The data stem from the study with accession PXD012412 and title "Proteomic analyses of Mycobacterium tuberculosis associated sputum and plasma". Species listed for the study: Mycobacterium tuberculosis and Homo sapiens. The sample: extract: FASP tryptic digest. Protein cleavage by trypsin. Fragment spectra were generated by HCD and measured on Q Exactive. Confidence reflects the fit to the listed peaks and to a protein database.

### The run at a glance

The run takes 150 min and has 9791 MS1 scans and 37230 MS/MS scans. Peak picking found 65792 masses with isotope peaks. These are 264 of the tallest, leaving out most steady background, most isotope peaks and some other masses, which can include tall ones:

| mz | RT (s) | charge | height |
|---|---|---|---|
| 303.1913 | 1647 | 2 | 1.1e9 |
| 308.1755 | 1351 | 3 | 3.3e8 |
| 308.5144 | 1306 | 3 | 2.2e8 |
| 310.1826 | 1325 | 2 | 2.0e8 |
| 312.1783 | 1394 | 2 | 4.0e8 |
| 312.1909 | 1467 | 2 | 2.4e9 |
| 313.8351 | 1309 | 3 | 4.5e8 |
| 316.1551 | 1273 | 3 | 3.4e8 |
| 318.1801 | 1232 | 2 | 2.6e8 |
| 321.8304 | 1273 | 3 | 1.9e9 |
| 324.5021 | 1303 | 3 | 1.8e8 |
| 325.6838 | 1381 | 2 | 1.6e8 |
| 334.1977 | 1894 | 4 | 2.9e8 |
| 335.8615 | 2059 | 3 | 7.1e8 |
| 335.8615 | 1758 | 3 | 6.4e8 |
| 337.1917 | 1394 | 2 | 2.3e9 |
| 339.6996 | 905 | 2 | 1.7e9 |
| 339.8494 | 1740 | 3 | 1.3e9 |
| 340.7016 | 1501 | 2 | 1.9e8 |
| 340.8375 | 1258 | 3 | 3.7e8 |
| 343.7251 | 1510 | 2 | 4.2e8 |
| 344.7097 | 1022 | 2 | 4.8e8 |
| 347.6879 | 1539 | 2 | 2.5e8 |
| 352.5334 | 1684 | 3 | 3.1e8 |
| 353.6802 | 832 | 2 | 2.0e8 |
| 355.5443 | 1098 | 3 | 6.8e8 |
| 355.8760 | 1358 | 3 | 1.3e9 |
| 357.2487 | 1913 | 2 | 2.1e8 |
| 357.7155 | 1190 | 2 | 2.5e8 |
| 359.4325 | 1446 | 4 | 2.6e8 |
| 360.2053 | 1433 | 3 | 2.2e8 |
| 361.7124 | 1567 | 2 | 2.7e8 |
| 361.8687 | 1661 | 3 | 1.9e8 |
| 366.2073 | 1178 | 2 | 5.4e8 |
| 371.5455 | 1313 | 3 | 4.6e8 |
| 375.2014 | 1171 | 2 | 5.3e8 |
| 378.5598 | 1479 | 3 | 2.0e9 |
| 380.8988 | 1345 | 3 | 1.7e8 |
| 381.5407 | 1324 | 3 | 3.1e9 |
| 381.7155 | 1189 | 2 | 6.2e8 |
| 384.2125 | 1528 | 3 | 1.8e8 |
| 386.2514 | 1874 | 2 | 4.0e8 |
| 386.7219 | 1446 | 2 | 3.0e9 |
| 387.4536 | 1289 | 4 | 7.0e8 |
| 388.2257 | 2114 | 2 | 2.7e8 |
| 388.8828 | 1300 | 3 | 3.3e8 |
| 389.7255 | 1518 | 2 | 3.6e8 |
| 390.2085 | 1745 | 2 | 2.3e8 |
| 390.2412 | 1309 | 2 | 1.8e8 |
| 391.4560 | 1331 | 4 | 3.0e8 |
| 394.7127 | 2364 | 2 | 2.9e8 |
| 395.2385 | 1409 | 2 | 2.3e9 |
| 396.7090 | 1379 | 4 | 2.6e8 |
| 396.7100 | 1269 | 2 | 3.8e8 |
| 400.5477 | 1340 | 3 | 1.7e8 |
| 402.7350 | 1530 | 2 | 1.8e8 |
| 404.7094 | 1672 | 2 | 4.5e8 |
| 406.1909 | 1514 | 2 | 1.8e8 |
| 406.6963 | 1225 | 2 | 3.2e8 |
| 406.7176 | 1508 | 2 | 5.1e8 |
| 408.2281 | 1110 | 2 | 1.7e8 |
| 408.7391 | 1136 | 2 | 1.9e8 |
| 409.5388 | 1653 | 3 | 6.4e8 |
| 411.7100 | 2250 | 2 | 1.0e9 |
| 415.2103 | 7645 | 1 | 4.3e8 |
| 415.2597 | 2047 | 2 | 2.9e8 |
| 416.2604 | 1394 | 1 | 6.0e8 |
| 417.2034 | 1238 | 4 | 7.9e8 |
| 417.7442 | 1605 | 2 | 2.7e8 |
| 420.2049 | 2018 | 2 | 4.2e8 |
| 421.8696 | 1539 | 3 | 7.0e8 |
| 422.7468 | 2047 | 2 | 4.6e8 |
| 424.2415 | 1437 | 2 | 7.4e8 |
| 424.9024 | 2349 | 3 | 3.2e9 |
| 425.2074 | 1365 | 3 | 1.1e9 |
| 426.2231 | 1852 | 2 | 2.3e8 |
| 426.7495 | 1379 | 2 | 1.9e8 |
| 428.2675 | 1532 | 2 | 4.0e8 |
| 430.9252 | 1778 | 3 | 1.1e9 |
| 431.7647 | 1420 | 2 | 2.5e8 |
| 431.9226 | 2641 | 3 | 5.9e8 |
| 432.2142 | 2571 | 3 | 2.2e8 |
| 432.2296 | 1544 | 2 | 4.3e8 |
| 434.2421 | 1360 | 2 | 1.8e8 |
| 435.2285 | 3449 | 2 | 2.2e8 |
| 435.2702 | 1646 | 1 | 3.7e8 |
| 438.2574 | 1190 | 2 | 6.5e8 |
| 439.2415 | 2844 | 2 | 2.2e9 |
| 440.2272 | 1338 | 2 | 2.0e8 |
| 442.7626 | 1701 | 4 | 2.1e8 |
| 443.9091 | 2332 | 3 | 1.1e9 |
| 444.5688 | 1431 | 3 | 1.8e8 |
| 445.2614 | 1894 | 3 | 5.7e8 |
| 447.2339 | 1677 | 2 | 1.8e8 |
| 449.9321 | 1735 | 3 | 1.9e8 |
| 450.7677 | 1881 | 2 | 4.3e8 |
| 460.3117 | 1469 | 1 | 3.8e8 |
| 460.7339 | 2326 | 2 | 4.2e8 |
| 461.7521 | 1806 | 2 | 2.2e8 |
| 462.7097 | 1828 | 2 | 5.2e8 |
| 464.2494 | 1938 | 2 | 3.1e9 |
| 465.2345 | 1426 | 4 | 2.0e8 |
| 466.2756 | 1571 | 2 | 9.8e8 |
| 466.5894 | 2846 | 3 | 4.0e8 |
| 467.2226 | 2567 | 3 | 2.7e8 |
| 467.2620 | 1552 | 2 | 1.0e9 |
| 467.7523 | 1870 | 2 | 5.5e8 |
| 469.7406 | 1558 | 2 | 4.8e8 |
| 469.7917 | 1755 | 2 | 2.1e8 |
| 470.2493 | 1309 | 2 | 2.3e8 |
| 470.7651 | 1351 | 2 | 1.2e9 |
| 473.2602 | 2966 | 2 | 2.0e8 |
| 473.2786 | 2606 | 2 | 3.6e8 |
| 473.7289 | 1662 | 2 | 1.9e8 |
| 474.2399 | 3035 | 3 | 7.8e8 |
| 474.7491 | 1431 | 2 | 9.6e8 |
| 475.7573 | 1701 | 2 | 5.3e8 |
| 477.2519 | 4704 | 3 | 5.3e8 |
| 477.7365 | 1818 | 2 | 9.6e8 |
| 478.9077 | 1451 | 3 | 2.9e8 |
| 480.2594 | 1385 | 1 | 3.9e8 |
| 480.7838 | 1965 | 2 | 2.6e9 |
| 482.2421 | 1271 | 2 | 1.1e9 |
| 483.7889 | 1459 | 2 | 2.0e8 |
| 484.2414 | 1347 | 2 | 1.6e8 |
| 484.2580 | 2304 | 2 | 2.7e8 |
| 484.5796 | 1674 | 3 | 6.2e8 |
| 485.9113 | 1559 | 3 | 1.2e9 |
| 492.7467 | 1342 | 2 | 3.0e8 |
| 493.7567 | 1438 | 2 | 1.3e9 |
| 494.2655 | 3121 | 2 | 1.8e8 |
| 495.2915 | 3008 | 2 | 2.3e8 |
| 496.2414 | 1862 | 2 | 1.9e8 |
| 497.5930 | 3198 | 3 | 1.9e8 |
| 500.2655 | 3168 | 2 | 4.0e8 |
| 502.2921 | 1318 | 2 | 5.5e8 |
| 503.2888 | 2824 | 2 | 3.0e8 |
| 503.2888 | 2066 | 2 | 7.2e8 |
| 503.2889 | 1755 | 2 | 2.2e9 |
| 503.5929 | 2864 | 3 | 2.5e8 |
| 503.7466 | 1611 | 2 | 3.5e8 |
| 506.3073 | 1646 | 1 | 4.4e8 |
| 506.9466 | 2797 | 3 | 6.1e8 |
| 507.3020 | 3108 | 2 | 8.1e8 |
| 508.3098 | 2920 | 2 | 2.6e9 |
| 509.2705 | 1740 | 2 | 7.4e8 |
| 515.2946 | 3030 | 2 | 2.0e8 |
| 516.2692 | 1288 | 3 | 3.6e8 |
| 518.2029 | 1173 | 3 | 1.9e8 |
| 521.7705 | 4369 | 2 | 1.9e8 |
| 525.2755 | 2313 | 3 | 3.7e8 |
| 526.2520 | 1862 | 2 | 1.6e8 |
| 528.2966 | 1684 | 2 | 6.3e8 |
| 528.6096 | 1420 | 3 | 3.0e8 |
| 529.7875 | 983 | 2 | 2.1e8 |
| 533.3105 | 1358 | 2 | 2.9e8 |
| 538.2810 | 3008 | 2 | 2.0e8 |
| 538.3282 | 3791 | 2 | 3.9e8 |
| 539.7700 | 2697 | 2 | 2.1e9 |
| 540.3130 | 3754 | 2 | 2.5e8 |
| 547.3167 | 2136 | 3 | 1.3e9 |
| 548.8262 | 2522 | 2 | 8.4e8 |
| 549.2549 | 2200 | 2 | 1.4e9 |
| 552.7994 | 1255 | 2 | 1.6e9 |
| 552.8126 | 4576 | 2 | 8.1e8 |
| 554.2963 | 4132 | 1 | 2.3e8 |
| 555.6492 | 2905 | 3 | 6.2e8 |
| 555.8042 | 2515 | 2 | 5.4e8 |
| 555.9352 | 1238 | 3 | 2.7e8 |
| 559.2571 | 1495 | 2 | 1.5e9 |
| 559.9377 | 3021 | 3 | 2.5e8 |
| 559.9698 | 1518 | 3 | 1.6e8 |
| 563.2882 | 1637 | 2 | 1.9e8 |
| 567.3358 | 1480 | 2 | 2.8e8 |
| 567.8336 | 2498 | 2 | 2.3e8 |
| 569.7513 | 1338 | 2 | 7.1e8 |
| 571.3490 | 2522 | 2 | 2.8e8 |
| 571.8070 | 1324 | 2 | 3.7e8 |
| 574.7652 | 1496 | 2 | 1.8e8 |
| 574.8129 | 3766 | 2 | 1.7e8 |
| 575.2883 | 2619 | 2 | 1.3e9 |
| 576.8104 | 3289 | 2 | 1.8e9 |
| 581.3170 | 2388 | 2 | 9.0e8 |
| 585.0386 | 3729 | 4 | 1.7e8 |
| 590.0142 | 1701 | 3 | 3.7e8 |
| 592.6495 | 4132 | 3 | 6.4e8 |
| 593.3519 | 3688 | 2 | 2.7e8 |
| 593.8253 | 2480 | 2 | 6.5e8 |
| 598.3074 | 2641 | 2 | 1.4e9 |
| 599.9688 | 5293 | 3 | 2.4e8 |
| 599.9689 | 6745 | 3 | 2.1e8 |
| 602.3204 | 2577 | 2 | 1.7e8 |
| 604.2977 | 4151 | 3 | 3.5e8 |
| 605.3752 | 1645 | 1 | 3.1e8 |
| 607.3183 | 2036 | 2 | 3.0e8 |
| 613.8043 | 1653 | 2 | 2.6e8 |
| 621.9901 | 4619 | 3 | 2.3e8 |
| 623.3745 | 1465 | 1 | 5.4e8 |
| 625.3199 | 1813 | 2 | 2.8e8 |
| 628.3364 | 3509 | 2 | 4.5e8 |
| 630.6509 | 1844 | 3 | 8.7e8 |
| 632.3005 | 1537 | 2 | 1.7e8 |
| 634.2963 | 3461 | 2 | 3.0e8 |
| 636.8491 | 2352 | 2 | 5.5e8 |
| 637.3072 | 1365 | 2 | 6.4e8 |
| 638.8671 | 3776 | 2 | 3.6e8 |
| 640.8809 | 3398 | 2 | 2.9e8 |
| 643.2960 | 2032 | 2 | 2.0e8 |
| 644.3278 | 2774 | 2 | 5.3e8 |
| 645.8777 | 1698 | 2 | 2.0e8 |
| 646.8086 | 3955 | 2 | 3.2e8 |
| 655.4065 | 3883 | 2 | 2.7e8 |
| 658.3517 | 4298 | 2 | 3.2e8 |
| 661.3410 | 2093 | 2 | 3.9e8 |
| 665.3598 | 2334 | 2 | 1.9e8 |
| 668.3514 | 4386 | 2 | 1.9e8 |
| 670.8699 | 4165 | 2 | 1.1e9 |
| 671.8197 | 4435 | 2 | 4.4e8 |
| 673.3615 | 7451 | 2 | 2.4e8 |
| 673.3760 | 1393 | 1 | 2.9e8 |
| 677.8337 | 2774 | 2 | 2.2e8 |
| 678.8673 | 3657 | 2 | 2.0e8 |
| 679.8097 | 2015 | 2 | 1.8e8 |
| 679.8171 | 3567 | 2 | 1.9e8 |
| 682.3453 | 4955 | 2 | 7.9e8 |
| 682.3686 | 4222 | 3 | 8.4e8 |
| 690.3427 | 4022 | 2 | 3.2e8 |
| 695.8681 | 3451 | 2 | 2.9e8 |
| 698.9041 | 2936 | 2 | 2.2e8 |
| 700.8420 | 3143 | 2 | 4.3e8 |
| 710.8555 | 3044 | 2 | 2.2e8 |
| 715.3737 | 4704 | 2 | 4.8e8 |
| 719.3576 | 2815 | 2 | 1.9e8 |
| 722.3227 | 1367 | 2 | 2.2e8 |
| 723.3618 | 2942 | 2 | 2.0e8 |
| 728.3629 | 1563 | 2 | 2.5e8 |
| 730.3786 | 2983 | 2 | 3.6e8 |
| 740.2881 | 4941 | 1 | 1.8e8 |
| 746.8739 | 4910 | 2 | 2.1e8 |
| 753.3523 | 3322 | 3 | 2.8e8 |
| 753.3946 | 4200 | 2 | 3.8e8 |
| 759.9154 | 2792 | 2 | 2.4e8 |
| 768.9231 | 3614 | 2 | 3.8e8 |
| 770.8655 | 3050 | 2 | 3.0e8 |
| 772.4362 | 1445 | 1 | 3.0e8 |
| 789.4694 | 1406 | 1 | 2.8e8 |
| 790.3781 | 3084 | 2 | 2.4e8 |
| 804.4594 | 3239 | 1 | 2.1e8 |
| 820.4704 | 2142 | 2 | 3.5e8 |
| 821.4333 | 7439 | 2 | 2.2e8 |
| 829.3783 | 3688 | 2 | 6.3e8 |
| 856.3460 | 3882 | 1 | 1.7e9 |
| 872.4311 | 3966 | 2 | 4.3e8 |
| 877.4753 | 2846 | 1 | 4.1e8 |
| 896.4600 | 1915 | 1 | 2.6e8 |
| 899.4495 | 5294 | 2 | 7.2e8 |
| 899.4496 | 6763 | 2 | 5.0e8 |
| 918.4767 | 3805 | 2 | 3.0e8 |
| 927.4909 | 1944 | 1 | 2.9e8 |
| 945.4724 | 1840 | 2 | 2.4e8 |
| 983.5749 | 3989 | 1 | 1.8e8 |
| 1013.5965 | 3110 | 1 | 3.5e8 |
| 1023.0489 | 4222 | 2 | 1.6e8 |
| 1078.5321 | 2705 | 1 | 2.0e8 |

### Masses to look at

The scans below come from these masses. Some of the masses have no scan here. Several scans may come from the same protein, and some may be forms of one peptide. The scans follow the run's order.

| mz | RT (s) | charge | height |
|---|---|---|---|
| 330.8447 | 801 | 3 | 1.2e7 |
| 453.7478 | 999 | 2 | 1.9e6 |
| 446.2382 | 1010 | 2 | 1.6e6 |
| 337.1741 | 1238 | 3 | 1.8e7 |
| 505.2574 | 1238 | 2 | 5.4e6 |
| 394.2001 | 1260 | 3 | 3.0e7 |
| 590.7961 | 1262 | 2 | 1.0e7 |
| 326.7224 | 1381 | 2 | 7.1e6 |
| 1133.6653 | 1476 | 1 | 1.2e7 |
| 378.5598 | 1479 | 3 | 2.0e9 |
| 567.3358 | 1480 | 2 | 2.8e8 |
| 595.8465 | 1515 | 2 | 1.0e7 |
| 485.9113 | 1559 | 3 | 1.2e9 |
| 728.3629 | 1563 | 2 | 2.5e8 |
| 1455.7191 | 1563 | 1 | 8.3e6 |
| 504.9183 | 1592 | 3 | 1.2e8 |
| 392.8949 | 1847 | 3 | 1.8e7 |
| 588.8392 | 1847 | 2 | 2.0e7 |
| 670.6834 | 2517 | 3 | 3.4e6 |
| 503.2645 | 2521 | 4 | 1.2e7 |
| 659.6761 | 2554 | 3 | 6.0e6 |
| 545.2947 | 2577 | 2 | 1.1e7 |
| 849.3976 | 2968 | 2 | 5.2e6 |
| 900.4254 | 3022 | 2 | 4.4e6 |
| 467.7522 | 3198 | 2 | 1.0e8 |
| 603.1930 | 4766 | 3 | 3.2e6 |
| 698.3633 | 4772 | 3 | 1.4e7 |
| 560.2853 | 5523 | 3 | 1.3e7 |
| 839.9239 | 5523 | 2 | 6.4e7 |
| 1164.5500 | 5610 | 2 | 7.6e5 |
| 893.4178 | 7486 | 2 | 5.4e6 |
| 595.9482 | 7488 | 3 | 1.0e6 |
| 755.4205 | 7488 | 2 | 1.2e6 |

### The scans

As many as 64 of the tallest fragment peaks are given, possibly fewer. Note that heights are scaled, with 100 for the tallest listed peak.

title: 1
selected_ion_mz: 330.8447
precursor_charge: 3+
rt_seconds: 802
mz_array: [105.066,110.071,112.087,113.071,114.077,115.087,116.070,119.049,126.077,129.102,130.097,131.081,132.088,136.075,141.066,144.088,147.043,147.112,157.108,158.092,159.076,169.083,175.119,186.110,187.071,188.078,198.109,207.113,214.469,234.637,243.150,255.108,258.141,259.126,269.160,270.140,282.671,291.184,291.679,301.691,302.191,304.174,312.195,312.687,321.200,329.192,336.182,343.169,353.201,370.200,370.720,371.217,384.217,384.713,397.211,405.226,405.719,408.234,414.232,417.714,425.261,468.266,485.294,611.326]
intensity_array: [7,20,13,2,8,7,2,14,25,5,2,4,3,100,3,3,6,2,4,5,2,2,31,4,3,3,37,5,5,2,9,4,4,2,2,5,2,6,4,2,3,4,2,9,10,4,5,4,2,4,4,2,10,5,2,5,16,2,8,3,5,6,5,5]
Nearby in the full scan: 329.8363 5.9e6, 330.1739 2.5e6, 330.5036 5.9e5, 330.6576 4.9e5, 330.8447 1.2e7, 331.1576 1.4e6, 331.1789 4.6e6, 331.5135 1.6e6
Hits:
1. YADRPGRR | very likely
Labelled peaks:
immonium R-NH3 112.087
immonium Y 136.075
y1-H2O 157.108
y1-NH3 158.092
int. AD-CO 159.076
y1 175.119
y3-NH3++ 186.110
int. AD 187.071
a2 207.113
y5+++ 214.469
y4-NH3++ 234.637
y4++ 243.150
y5-NH3++ 312.687
y5++ 321.200
int. ADR 343.169
y6-NH3++ 370.200
y3-NH3 371.217
y7-H2O++ 405.226
y7-NH3++ 405.719
y7++ 414.232
y4-NH3 468.266
y4 485.294

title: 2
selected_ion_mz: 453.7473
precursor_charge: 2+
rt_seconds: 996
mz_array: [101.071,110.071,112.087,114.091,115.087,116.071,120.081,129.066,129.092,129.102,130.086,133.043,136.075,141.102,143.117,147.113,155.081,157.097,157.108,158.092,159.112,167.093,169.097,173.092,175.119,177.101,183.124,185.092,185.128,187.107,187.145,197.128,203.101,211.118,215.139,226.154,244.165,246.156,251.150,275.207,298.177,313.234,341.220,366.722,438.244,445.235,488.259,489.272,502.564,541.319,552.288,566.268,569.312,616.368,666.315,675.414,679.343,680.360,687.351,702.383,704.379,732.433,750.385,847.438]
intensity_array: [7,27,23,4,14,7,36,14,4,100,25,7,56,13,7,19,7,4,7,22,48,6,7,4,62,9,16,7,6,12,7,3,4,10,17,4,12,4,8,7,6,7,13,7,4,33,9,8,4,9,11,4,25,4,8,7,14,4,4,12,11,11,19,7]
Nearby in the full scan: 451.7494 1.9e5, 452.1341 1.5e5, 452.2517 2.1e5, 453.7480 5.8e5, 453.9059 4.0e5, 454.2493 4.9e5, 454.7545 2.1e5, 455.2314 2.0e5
Hits:
1. RAINNYR | near certain
Labelled peaks:
immonium R-NH3 112.087
immonium Y 136.075
y1-H2O 157.108
y1-NH3 158.092
y1 175.119
b2-NH3 211.118
a3 313.234
b4-NH3 438.244
precursor-NH3++ 445.235
a5 541.319
b5-NH3 552.288
y4 566.268
b5 569.312
y5 679.343
y6 750.385

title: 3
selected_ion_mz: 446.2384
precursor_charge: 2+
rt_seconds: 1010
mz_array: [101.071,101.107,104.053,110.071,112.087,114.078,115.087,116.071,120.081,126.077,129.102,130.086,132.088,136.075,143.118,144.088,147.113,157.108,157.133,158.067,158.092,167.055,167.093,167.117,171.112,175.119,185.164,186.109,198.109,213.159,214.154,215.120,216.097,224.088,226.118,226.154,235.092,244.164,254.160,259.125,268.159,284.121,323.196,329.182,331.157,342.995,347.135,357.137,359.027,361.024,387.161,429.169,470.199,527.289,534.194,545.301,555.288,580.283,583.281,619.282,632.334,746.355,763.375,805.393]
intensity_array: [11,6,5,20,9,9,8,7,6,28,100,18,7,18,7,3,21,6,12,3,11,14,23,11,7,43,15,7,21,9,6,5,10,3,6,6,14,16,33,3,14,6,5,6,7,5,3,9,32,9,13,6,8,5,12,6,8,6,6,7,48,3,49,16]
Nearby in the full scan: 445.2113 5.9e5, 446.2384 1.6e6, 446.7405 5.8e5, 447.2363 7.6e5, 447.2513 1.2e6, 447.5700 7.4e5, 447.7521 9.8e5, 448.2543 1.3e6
Hits:
1. KMSQLER | very likely
Labelled peaks:
immonium Q 101.071
a1 101.107
immonium M 104.053
immonium R-NH3 112.087
y1-H2O 157.108
y1-NH3 158.092
y1 175.119
int. SQL 329.182
y4-H2O 527.289
y4 545.301
y5 632.334
y6-NH3 746.355
y6 763.375

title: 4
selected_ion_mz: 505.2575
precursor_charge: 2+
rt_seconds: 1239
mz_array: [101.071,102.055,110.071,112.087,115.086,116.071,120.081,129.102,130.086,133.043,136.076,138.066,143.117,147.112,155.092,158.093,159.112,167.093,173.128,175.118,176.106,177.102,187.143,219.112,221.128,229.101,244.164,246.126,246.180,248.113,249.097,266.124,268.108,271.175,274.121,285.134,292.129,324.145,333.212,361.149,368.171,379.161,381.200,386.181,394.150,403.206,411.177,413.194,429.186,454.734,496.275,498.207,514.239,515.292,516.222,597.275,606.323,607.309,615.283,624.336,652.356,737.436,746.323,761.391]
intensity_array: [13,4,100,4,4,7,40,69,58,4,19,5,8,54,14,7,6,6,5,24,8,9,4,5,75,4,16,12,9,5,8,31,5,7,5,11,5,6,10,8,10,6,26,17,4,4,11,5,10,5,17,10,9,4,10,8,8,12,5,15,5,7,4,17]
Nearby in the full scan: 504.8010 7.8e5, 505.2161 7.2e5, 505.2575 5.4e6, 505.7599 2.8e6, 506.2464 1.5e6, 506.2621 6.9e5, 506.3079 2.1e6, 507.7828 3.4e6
Hits:
1. TFHQYSVK | near certain
Labelled peaks:
immonium Q 101.071
immonium H 110.071
immonium F 120.081
y1-H2O 129.102
y1-NH3 130.086
immonium Y 136.076
y1 147.112
a2 221.128
y2 246.180
int. HQ 266.124
int. FH 285.134
int. QY 292.129
y3 333.212
int. QYS-H2O 361.149
b3-H2O 368.171
int. QYS 379.161
y6++ 381.200
b3 386.181
int. FHQ 413.194
int. HQY 429.186
y7++ 454.734
y4 496.275
b4 514.239
int. HQYS 516.222
y5-H2O 606.323
y5-NH3 607.309
y5 624.336
b6-H2O 746.323
y6 761.391

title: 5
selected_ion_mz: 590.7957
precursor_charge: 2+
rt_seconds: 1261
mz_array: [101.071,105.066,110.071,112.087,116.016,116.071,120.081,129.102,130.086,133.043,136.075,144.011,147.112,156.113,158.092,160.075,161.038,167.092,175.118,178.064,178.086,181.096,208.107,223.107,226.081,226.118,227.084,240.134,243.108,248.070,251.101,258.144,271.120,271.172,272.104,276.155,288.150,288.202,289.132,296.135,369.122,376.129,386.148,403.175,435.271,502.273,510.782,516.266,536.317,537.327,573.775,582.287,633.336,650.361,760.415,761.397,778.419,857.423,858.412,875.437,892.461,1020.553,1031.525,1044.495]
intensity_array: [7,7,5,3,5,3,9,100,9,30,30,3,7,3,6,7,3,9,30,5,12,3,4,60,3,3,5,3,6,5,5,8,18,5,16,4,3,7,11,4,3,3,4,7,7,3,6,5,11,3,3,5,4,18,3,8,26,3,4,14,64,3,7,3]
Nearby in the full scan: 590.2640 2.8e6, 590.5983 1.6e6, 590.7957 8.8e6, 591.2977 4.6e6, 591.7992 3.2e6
Hits:
1. C[Carbamidomethyl]KNQNTFLR | near certain
Labelled peaks:
immonium Q 101.071
immonium R-NH3 112.087
immonium F 120.081
a1 133.043
y1-NH3 158.092
y1 175.118
int. NQ 243.108
b2-H2O 271.120
y2-NH3 271.172
b2-NH3 272.104
y2 288.202
b2 289.132
b3-NH3 386.148
b3 403.175
y3 435.271
y8-NH3++ 502.273
y8++ 510.782
y4 536.317
precursor-NH3++ 582.287
y5-NH3 633.336
y5 650.361
y6-H2O 760.415
y6-NH3 761.397
y6 778.419
y7-NH3 875.437
y7 892.461
y8 1020.553

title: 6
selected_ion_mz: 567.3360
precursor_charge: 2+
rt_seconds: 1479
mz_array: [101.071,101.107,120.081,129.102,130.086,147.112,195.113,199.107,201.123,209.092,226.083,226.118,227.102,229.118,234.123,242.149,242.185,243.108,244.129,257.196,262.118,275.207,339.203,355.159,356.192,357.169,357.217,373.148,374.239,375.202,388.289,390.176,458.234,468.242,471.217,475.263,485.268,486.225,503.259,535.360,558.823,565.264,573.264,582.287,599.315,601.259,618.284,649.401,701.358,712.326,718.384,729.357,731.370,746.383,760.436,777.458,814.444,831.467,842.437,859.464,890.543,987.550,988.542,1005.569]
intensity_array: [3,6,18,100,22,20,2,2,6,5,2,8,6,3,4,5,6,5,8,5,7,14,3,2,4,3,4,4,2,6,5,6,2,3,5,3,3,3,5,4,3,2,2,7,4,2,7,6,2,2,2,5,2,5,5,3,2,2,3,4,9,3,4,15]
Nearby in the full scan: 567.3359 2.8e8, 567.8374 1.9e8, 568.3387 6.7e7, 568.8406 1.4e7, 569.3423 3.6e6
Hits:
1. KDLQNFLKK | near certain
Labelled peaks:
immonium Q 101.071
a1 101.107
immonium F 120.081
y1-H2O 129.102
y1-NH3 130.086
y1 147.112
int. DL-CO 201.123
b2-H2O 226.118
b2-NH3 227.102
int. DL 229.118
int. NF-CO 234.123
int. LQ 242.149
int. LK 242.185
int. QN 243.108
b2 244.129
y2-H2O 257.196
int. NF 262.118
y2 275.207
b3-H2O 339.203
int. LQN 356.192
b3 357.217
int. NFL 375.202
y3 388.289
int. QNF 390.176
b4-NH3 468.242
int. DLQN 471.217
b4 485.268
int. LQNF 503.259
y4 535.360
precursor-NH3++ 558.823
b5-NH3 582.287
b5 599.315
y5 649.401
a6 718.384
b6-NH3 729.357
b6 746.383
y6-NH3 760.436
y6 777.458
a7 831.467
b7-NH3 842.437
b7 859.464
y7 890.543
b8 987.550
y8-NH3 988.542
y8 1005.569

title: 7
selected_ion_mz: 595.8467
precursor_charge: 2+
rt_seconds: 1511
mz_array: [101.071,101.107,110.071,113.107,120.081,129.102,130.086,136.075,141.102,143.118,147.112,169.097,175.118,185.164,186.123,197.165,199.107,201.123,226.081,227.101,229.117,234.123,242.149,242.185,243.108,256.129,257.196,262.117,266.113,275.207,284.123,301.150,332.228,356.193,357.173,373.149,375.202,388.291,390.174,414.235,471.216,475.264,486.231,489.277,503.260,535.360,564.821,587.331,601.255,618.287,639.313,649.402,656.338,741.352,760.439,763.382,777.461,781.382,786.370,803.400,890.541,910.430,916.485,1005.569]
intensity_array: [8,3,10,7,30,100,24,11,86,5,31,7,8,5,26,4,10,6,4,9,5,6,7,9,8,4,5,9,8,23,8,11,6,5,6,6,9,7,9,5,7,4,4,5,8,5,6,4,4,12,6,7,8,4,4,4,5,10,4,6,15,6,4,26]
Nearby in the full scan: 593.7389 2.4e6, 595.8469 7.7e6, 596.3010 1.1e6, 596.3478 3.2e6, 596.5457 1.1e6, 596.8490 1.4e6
Relative to scan 6, the neutral mass is about 57.02 Da heavier. Recurring here: scan 6's y1, y2, y3, y4, y5, y6, y7 and y8. Shifted by that mass: scan 6's b2 to 301.150, b3 to 414.235, b5 to 656.338, b6 to 803.400, b7 to 916.485.
Hits:
1. [Carbamidomethyl]-KDLQNFLKK | toss-up
2. K[Carbamidomethyl]DLQNFLKK | long shot
Labelled peaks under the best match:
immonium Q 101.071
immonium K 101.107
immonium F 120.081
y1-H2O 129.102
y1-NH3 130.086
y1 147.112
b1 186.123
y2-H2O 257.196
y2 275.207
b2-NH3 284.123
b2 301.150
int. LQN 356.193
int. NFL 375.202
y3 388.291
int. QNF 390.174
b3 414.235
int. DLQN 471.216
int. LQNF 503.260
y4 535.360
precursor-NH3++ 587.331
b5-NH3 639.313
y5 649.402
b5 656.338
y6-NH3 760.439
y6 777.461
b6-NH3 786.370
b6 803.400
y7 890.541
b7 916.485
y8 1005.569

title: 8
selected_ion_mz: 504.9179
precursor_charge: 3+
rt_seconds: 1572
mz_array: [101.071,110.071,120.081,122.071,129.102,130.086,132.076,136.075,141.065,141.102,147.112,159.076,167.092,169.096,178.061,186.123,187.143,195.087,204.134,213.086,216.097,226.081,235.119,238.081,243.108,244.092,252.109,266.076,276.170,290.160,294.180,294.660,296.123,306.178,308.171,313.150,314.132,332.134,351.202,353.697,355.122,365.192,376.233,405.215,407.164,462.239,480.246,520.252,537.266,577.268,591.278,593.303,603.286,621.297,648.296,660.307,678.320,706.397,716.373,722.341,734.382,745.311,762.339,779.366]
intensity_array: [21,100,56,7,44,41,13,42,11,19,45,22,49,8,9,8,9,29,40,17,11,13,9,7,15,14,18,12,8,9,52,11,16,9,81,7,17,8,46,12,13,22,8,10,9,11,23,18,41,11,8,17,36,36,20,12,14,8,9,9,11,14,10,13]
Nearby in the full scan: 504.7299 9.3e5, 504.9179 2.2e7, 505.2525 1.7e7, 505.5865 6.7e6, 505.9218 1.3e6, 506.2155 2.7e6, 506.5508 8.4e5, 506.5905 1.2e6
Hits:
1. LGHPDTLNQGE[Carbamidomethyl]FK | likely
Labelled peaks:
immonium Q 101.071
immonium H 110.071
immonium F 120.081
y1-H2O 129.102
y1-NH3 130.086
y1 147.112
int. GH-CO 167.092
int. GH 195.087
int. PD 213.086
int. GE[Carbamidomethyl]-CO 216.097
int. GE[Carbamidomethyl]-H2O 226.081
int. HP 235.119
int. NQ 243.108
int. GE[Carbamidomethyl] 244.092
y2-H2O 276.170
b3-H2O 290.160
y2 294.180
int. PDT-H2O 296.123
b3 308.171
int. PDT 314.132
int. GHPD 407.164
y3 480.246
b5 520.252
y4 537.266
a6 593.303
y10++ 603.286
b6 621.297
y5-NH3 648.296
b7-H2O 716.373
b7 734.382
y6-NH3 762.339
y6 779.366

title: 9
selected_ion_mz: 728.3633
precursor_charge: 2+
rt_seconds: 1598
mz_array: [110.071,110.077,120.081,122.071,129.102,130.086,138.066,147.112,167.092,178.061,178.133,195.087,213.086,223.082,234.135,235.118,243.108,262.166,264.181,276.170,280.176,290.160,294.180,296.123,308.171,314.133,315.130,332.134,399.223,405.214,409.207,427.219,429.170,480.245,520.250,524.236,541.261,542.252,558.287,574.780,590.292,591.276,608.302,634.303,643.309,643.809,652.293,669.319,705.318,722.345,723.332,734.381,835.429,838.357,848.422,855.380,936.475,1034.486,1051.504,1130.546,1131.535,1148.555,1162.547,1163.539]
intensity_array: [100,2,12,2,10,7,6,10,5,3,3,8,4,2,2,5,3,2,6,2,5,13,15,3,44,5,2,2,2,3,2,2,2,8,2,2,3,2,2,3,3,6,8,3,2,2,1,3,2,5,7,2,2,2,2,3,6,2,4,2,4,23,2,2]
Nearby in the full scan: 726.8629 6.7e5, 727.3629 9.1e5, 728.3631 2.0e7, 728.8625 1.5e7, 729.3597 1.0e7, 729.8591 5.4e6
Hits:
1. LGHPDTLNQGEFK | near certain
Labelled peaks:
immonium H 110.071
immonium F 120.081
y1-H2O 129.102
y1-NH3 130.086
y1 147.112
int. GH-CO 167.092
int. GH 195.087
int. PD 213.086
int. HP 235.118
int. NQ 243.108
y2-H2O 276.170
a3 280.176
b3-H2O 290.160
y2 294.180
int. PDT-H2O 296.123
b3 308.171
int. PDT 314.133
int. QGE 315.130
y3-H2O 405.214
int. PDTL 427.219
int. NQGE 429.170
y4 480.245
b5 520.250
int. PDTLN 541.261
y10++ 574.780
y5-H2O 590.292
y5-NH3 591.276
y5 608.302
y11-H2O++ 634.303
y11++ 643.309
y11++ isotope 643.809
int. PDTLNQ 669.319
y6-NH3 705.318
y6 722.345
b7 734.381
y7 835.429
b8 848.422
y8 936.475
y9 1051.504
y10-H2O 1130.546
y10-NH3 1131.535
y10 1148.555
b11 1162.547

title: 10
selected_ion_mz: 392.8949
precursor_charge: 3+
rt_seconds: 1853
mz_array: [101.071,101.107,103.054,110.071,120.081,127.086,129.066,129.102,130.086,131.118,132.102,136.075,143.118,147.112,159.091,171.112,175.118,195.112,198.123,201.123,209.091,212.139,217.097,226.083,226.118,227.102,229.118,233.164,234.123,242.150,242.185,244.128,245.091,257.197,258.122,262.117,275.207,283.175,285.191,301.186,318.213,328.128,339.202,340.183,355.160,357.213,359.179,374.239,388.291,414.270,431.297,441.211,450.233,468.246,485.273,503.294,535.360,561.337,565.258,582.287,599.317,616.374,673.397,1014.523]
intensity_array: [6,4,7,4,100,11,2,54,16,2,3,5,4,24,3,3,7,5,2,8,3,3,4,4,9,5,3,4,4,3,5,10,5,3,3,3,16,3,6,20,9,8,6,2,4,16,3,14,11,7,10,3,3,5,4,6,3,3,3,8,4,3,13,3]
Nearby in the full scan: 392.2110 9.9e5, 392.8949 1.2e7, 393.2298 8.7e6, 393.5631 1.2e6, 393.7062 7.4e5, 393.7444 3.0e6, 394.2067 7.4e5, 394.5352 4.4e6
Against scan 6, the neutral mass is about 43.01 Da heavier. The peaks in common include scan 6's b2, b3, b4, b5 and y1. Shifted by that mass: that scan's y2 to 318.213, y3 to 431.297.
Hits:
1. KDLQNFLK[Carbamyl]K | very likely
Labelled peaks:
immonium Q 101.071
a1 101.107
immonium F 120.081
y1-H2O 129.102
y1-NH3 130.086
y1 147.112
int. DL-CO 201.123
b2-H2O 226.118
b2-NH3 227.102
int. DL 229.118
int. NF-CO 234.123
int. LQ 242.150
b2 244.128
int. LK[Carbamyl]-CO 257.197
int. NF 262.117
int. LK[Carbamyl] 285.191
y2-NH3 301.186
y2 318.213
b3-H2O 339.202
b3-NH3 340.183
b3 357.213
y3-NH3 414.270
y3 431.297
b4-NH3 468.246
b4 485.273
y4-NH3 561.337
b5-NH3 582.287
b5 599.317

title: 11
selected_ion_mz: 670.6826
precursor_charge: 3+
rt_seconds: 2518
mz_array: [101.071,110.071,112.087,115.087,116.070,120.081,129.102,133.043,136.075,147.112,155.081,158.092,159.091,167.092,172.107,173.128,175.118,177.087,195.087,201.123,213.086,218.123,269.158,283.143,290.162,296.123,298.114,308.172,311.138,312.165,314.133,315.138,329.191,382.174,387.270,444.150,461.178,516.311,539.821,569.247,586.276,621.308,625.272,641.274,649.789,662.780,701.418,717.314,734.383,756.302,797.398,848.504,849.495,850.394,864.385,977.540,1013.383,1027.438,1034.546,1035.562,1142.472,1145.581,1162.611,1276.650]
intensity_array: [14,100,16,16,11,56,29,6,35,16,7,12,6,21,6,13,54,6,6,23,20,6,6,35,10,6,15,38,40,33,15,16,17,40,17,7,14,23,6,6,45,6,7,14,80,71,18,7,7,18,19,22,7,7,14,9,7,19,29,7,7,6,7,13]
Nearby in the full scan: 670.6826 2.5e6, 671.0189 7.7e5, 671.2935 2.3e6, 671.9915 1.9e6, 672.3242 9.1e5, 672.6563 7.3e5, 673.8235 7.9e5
Compared with scan 9, this peptide measures about 554.31 Da heavier. Recurring here: that scan's b3 and b7. Shifted by that mass: scan 9's y1 to 701.418 (y5 here), y2 to 848.504 (y6 here), y4 to 1034.546 (y8 here), y5 to 1162.611 (y9 here), y6 to 1276.650 (y10 here).
Hits:
1. LGHPDTLNQGEFK[Carbamidomethyl]ELVR | very likely
Labelled peaks:
immonium Q 101.071
immonium H 110.071
immonium R-NH3 112.087
immonium F 120.081
y1-NH3 158.092
y1 175.118
b3-H2O 290.162
int. PDT-H2O 296.123
b3 308.172
int. PDT 314.133
y3 387.270
y4 516.311
b6 621.308
y5 701.418
b7 734.383
y6 848.504
y7 977.540
y8 1034.546
y9-NH3 1145.581
y9 1162.611
y10 1276.650

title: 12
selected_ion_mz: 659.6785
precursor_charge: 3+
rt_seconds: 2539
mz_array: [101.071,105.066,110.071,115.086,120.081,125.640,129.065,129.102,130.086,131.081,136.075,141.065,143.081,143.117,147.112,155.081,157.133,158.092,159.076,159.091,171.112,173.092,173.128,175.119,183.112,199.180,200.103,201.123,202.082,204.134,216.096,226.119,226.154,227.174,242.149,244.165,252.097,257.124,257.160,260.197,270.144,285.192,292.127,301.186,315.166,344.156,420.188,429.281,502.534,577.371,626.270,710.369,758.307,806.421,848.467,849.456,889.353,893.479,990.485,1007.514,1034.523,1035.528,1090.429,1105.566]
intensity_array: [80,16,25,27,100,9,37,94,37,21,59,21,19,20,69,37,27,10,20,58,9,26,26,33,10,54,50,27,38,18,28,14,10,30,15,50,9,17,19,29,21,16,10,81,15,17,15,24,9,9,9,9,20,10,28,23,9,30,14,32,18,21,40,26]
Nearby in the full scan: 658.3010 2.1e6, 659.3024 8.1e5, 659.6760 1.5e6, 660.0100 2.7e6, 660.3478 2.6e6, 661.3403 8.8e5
Hits:
1. [Carbamidomethyl]-ASQGISSALAWYQQKPGK | likely
Labelled peaks:
a1 101.071
b1 129.065
y1-H2O 129.102
y1-NH3 130.086
immonium Y 136.075
y1 147.112
immonium W 159.091
y2 204.134
b2 216.096
y3 301.186
b3 344.156
int. YQQ 420.188
y4 429.281
y7 848.467
y9 1105.566

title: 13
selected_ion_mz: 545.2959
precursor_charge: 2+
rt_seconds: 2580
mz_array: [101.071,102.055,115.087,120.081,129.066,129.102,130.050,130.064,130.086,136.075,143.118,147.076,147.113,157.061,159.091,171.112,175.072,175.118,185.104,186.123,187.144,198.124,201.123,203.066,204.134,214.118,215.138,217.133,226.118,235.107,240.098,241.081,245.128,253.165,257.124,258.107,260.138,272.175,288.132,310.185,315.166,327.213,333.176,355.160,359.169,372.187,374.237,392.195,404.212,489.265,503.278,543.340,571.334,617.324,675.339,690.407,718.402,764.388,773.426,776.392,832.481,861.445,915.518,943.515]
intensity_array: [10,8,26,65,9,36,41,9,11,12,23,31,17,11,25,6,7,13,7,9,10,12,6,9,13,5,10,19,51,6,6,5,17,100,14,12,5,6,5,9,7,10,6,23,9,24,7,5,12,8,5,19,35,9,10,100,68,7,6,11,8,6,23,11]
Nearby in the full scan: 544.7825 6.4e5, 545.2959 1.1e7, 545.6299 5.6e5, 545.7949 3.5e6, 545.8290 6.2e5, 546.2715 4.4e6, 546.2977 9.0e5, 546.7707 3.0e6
Hits:
1. [Carbamidomethyl]-IRPFFPQQ | very likely
Labelled peaks:
immonium Q 101.071
immonium F 120.081
y1-H2O 129.066
y1-NH3 130.050
a1 143.118
y1 147.076
b1 171.112
y2-H2O 257.124
y2-NH3 258.107
b2-NH3 310.185
b2 327.213
y3-NH3 355.160
y3 372.187
int. PFF 392.195
a4 543.340
b4 571.334
a5 690.407
b5 718.402
a7 915.518
b7 943.515

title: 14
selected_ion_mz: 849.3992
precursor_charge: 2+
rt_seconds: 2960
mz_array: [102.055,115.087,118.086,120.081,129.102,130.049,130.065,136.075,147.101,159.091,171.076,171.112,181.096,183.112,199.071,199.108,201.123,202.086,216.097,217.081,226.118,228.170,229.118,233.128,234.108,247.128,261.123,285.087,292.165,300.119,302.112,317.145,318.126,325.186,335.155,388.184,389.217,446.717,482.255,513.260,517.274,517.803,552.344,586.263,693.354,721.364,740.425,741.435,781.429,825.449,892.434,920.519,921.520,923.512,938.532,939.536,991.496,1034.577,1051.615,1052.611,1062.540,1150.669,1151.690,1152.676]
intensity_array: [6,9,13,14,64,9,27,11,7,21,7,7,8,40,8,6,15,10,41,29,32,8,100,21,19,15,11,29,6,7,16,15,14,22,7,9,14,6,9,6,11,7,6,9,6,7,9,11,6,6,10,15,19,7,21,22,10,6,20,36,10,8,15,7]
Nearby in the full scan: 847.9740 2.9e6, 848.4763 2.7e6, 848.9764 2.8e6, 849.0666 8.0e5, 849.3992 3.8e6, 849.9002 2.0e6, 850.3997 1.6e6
Hits:
1. WDPYKQGFGNVATNT | toss-up
Labelled peaks:
y1-H2O 102.055
immonium F 120.081
immonium Y 136.075
immonium W 159.091
y2-H2O 216.097
y2-NH3 217.081
y2 234.108
b2 302.112
y3-H2O 317.145
y3-NH3 318.126
y3 335.155
y4-H2O 388.184
int. PYK 389.217
int. PYKQ 517.274
int. PYKQGF 721.364

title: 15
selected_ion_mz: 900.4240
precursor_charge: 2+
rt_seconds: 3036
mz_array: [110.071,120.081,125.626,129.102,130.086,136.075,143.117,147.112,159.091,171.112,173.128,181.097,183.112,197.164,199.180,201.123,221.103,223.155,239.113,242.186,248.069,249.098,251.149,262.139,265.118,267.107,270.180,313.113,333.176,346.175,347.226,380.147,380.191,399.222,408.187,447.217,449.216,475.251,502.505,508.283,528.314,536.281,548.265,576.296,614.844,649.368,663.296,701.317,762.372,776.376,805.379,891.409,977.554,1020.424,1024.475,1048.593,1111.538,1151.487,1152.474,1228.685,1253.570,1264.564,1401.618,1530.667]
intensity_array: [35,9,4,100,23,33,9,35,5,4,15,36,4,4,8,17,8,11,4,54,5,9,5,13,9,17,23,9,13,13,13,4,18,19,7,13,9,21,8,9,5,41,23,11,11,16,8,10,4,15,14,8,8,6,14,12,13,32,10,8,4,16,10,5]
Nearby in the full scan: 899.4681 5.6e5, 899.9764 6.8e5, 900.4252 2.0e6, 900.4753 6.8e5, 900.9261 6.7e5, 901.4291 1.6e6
Hits:
1. [Carbamidomethyl]-VIEHIMEDLDTNADK | likely
Labelled peaks:
immonium H 110.071
a1 129.102
y1-NH3 130.086
y1 147.112
int. HI-CO 223.155
int. EH-CO 239.113
a2 242.186
int. EH-H2O 249.098
int. HI 251.149
y2 262.139
int. EH 267.107
b2 270.180
y3 333.176
int. IEH 380.191
b3 399.222
y4 447.217
a4 508.283
b4 536.281
y5 548.265
b5 649.368
y6 663.296
y12++ 701.317
y7 776.376
y8 891.409
b8 1024.475
y10 1151.487
y11 1264.564
y12 1401.618
y13 1530.667

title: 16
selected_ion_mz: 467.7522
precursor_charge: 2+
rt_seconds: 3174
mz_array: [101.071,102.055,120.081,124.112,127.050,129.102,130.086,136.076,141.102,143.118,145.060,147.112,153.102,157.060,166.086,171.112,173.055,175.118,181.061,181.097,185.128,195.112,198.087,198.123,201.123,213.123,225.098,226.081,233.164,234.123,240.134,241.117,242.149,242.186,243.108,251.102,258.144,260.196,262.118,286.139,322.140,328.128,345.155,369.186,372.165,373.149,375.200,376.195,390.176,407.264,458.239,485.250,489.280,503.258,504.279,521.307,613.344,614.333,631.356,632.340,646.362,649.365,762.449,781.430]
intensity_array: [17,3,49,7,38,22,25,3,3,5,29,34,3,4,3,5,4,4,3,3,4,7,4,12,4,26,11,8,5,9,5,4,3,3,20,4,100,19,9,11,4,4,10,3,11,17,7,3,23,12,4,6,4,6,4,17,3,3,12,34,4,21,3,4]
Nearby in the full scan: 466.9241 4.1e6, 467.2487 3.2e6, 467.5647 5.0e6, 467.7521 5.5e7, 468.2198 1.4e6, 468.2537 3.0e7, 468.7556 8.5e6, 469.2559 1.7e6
Hits:
1. [Carbamidomethyl]-DLQNFLK | likely
2. D[Carbamidomethyl]LQNFLK | long shot
Labelled peaks under the best match:
immonium Q 101.071
immonium F 120.081
y1-H2O 129.102
y1-NH3 130.086
a1 145.060
y1 147.112
b1 173.055
int. NF-CO 234.123
int. LQ 242.149
y2-H2O 242.186
int. QN 243.108
a2 258.144
y2 260.196
int. NF 262.118
b2 286.139
int. NFL 375.200
int. QNF 390.176
y3 407.264
int. LQNF 503.258
y4-NH3 504.279
y4 521.307
y5-NH3 632.340
y5 649.365
y6 762.449

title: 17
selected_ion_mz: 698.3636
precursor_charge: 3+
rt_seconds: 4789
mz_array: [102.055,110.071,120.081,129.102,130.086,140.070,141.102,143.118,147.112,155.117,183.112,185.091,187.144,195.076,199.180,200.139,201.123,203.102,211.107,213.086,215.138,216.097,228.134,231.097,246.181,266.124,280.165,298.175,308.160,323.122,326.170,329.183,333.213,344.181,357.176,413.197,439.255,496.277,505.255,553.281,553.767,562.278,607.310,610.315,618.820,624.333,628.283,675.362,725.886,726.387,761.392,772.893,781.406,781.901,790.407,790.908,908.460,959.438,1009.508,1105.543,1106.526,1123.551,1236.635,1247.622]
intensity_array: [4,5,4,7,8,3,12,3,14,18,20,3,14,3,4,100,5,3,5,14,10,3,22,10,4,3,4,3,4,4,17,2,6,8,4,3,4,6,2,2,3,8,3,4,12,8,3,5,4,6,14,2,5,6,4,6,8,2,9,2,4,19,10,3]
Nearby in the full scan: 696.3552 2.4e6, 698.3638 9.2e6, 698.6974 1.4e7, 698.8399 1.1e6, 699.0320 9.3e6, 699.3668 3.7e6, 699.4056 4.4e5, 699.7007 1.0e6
Hits:
1. TELEMLSDKSLSLPERDK with an M+2 precursor | toss-up
Labelled peaks:
immonium E 102.055
y1-H2O 129.102
y1-NH3 130.086
y1 147.112
a2 203.102
b2-H2O 213.086
b2 231.097
b3-H2O 326.170
b3 344.181
b14++ 772.893
b11 1247.622

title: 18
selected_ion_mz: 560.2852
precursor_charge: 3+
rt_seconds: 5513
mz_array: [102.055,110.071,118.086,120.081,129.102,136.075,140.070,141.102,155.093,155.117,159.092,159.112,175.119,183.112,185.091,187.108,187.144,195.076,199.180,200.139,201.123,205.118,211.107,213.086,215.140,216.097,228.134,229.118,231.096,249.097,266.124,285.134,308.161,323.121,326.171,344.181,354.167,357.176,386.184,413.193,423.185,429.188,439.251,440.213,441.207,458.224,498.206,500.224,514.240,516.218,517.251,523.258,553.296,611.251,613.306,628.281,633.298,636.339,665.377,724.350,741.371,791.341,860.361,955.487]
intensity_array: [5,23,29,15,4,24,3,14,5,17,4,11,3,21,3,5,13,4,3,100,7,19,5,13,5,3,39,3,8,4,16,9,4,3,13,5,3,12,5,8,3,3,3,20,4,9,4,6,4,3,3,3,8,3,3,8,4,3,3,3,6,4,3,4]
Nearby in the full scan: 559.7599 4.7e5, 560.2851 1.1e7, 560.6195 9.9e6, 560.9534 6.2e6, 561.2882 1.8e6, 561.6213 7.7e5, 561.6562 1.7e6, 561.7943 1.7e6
Hits:
1. NIETIINTFHQYSV | near certain
Labelled peaks:
immonium E 102.055
immonium H 110.071
y1 118.086
immonium F 120.081
immonium Y 136.075
y2-H2O 187.108
int. TI-CO 187.144
a2 200.139
y2 205.118
b2-NH3 211.107
int. ET-H2O 213.086
int. TI 215.140
int. NT 216.097
b2 228.134
int. ET 231.096
int. HQ 266.124
int. FH 285.134
int. IET-H2O 326.171
int. IET 344.181
b3 357.176
int. TFH 386.184
int. FHQ 413.193
int. HQY 429.188
b4-H2O 440.213
y7++ 441.207
b4 458.224
int. NTFH 500.224
int. TFHQ 514.240
int. HQYS 516.218
b5-H2O 553.296
y5 633.298

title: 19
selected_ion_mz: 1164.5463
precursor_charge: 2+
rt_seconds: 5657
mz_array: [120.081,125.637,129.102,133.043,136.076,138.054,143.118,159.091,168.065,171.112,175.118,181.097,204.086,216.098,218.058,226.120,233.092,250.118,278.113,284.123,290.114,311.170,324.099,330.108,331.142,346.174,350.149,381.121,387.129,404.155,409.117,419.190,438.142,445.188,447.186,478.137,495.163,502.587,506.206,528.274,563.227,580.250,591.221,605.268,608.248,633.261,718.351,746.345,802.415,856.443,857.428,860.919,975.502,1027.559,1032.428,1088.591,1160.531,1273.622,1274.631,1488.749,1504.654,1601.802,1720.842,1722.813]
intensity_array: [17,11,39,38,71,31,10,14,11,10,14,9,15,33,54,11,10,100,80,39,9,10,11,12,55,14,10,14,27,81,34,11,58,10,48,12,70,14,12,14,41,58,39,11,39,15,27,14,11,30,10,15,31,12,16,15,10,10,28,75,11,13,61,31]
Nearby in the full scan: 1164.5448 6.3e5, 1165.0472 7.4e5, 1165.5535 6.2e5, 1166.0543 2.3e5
Hits:
1. NYC[Carbamidomethyl]GLPGEYWLGNDKISQLT | very likely
Labelled peaks:
immonium C(cam) 133.043
immonium Y 136.076
immonium W 159.091
a2 250.118
b2 278.113
int. PGE 284.123
int. C[Carbamidomethyl]GL 331.142
int. YC[Carbamidomethyl]G 381.121
b3 438.142
int. PGEY 447.186
b4-NH3 478.137
b4 495.163
a5 580.250
b5-NH3 591.221
b5 608.248
int. PGEYW 633.261
int. PGEYWL 746.345
y15++ 860.919
y9 975.502
y10 1088.591
y15 1720.842

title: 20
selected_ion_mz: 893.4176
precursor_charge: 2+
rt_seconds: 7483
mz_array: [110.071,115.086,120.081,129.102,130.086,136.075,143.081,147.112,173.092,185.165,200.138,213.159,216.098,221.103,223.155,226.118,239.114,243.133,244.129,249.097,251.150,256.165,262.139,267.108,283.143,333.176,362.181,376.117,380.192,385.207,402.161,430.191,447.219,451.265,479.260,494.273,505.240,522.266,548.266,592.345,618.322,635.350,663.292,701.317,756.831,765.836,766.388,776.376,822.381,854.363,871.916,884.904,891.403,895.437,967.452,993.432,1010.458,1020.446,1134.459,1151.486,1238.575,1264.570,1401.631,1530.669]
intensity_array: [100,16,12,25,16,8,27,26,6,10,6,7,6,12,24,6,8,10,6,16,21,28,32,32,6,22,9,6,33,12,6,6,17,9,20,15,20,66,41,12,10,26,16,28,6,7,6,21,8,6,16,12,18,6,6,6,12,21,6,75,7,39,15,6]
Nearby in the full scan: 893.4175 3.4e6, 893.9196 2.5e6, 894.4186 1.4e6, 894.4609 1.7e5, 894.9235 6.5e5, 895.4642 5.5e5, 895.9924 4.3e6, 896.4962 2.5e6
Hits:
1. [Carbamyl]-VIEHIMEDLDTNADK | very likely
Labelled peaks:
immonium H 110.071
a1 115.086
y1-H2O 129.102
y1-NH3 130.086
b1 143.081
y1 147.112
int. TN 216.098
int. HI-CO 223.155
int. EH-CO 239.114
int. IE 243.133
y2-H2O 244.129
int. EH-H2O 249.097
int. HI 251.150
b2 256.165
y2 262.139
int. EH 267.108
y3 333.176
int. IEH-H2O 362.181
int. MED 376.117
int. IEH 380.192
b3 385.207
int. DTNA 402.161
y4-NH3 430.191
y4 447.219
a4 494.273
b4 522.266
y5 548.266
b5 635.350
y6 663.292
y12++ 701.317
y13-H2O++ 756.831
y13++ 765.836
b6 766.388
y7 776.376
y14++ 822.381
precursor-NH3++ 884.904
y8 891.403
b7 895.437
b8 1010.458
y9 1020.446
y10-NH3 1134.459
y10 1151.486
b10 1238.575
y11 1264.570
y12 1401.631
y13 1530.669

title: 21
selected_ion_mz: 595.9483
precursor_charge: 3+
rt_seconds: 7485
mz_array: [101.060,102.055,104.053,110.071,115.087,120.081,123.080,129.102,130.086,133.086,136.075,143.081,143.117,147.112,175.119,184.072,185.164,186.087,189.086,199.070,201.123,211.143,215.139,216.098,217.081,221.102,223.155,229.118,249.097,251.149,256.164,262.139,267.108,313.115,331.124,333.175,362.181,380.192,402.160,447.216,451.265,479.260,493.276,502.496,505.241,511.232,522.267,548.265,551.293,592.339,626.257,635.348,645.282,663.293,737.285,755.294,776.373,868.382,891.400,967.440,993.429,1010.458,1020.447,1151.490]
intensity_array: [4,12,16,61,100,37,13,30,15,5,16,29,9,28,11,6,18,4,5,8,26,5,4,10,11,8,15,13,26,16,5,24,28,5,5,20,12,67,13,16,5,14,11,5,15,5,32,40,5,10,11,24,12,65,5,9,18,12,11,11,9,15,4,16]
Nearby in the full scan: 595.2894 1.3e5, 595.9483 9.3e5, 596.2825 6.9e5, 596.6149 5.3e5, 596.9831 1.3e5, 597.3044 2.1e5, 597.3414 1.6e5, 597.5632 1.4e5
Same neutral mass as scan 20, at another charge and at about the same time. Shared peaks include scan 20's y3, y4, y5, y6, y7, y8, y9 and y10.
Hits:
1. [Carbamyl]-VIEHIMEDLDTNADK | very likely
Labelled peaks:
immonium E 102.055
immonium M 104.053
immonium H 110.071
a1 115.087
y1-H2O 129.102
y1-NH3 130.086
b1 143.081
y1 147.112
int. NA 186.087
int. DT-CO 189.086
int. DT-H2O 199.070
int. DL-CO 201.123
int. TN 216.098
int. DT 217.081
int. HI-CO 223.155
int. DL 229.118
int. EH-H2O 249.097
int. HI 251.149
b2 256.164
y2 262.139
int. EH 267.108
int. DTN-H2O 313.115
int. DTN 331.124
y3 333.175
int. IEH-H2O 362.181
int. IEH 380.192
int. DTNA 402.160
y4 447.216
int. IEHI 493.276
int. EHIM 511.232
b4 522.267
y5 548.265
b5 635.348
y6-H2O 645.282
y6 663.293
y7 776.373
y8 891.400
b8 1010.458
y9 1020.447
y10 1151.490

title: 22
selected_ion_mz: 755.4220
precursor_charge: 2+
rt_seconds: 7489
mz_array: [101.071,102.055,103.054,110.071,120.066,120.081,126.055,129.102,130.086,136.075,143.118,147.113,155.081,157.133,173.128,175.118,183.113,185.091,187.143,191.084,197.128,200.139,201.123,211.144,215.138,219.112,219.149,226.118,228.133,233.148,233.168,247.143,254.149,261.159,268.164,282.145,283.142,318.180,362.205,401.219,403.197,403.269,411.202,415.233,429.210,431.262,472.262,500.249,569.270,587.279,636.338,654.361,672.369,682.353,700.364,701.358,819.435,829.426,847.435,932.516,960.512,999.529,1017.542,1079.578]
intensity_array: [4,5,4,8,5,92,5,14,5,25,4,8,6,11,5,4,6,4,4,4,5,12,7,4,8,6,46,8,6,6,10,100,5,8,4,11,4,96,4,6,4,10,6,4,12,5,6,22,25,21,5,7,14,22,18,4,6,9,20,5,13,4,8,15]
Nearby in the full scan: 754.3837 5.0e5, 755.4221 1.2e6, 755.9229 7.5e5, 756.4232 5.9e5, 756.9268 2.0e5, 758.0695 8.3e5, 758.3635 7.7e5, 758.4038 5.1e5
Hits:
1. VFAIPPSFASIFLT | likely
Labelled peaks:
y1-H2O 102.055
y1 120.066
immonium F 120.081
int. SI-CO 173.128
int. SI-H2O 183.113
int. PS 185.091
int. SI 201.123
int. IP 211.144
y2-H2O 215.138
int. FA 219.112
a2 219.149
y2 233.148
b2 247.143
int. IF 261.159
int. PPS 282.145
b3 318.180
y3-H2O 362.205
int. PSFA 403.197
a4 403.269
int. PPSF 429.210
b4 431.262
int. PPSFA 500.249
int. PPSFAS 587.279
b10-H2O 999.529
b10 1017.542
y10 1079.578

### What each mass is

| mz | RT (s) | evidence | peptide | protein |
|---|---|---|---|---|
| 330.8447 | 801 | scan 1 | YADRPGRR | RNASE3 |
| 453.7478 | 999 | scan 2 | RAINNYR | RNASE3 |
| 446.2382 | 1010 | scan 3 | KMSQLER | S100A9 |
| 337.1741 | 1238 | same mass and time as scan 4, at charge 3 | TFHQYSVK | S100A9 |
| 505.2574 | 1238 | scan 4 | TFHQYSVK | S100A9 |
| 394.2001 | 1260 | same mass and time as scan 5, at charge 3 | C[Carbamidomethyl]KNQNTFLR | RNASE3 |
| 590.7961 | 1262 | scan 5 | C[Carbamidomethyl]KNQNTFLR | RNASE3 |
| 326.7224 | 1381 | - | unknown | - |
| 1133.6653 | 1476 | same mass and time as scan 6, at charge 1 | KDLQNFLKK | S100A9 |
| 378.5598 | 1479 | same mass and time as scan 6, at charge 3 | KDLQNFLKK | S100A9 |
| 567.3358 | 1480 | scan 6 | KDLQNFLKK | S100A9 |
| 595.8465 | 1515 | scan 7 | [Carbamidomethyl]-KDLQNFLKK (site uncertain) | S100A9 |
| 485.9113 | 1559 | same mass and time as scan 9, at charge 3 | LGHPDTLNQGEFK | S100A9 |
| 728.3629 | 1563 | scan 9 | LGHPDTLNQGEFK | S100A9 |
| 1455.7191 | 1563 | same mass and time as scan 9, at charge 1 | LGHPDTLNQGEFK | S100A9 |
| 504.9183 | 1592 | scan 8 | LGHPDTLNQGE[Carbamidomethyl]FK (uncertain) | S100A9, if the peptide is right |
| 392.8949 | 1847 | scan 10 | KDLQNFLK[Carbamyl]K | S100A9 |
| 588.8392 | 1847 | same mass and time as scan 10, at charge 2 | KDLQNFLK[Carbamyl]K | S100A9 |
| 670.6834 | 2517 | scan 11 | LGHPDTLNQGEFK[Carbamidomethyl]ELVR | S100A9 |
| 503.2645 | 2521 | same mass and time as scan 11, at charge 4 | LGHPDTLNQGEFK[Carbamidomethyl]ELVR | S100A9 |
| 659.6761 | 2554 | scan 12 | [Carbamidomethyl]-ASQGISSALAWYQQKPGK (uncertain) | IGKV1D-13, if the peptide is right |
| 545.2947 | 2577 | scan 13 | [Carbamidomethyl]-IRPFFPQQ | FGB |
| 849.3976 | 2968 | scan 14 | WDPYKQGFGNVATNT (uncertain) | FGB, if the peptide is right |
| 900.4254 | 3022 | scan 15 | [Carbamidomethyl]-VIEHIMEDLDTNADK (uncertain) | S100A9, if the peptide is right |
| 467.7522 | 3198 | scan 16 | [Carbamidomethyl]-DLQNFLK (site uncertain) | S100A9 |
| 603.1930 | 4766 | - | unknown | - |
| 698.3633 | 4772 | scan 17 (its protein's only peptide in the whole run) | TELEMLSDKSLSLPERDK with an M+2 precursor (only a guess) | UTRN, if the peptide is right (rests on one peptide) |
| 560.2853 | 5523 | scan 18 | NIETIINTFHQYSV | S100A9 |
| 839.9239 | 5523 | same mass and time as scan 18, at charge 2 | NIETIINTFHQYSV | S100A9 |
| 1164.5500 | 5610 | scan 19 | NYC[Carbamidomethyl]GLPGEYWLGNDKISQLT | FGB |
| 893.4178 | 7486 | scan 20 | [Carbamyl]-VIEHIMEDLDTNADK | S100A9 |
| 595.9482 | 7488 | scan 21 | [Carbamyl]-VIEHIMEDLDTNADK | S100A9 |
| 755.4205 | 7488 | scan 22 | VFAIPPSFASIFLT (uncertain) | IGHM (or a close relative), if the peptide is right |

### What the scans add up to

- Scans 1, 2 and 5: 3 peptides of Eosinophil cationic protein (RNASE3, P12724). These scans cover residues 55-61, 64-72 and 125-132 of its 160 residues.
- Scans 3, 4, 6, 7, 9, 10, 11, 16, 18, 20 and 21: 8 peptides of Protein S100-A9 (S100A9, P06702). These scans cover residues 4-51 and 58-72 of its 114 residues. Scans 8 and 15 may belong here too.
- Scans 13 and 19: 2 peptides of Fibrinogen beta chain (FGB, P02675). These scans cover residues 314-333 and 484-491 of its 491 residues. Scan 14 may belong here too.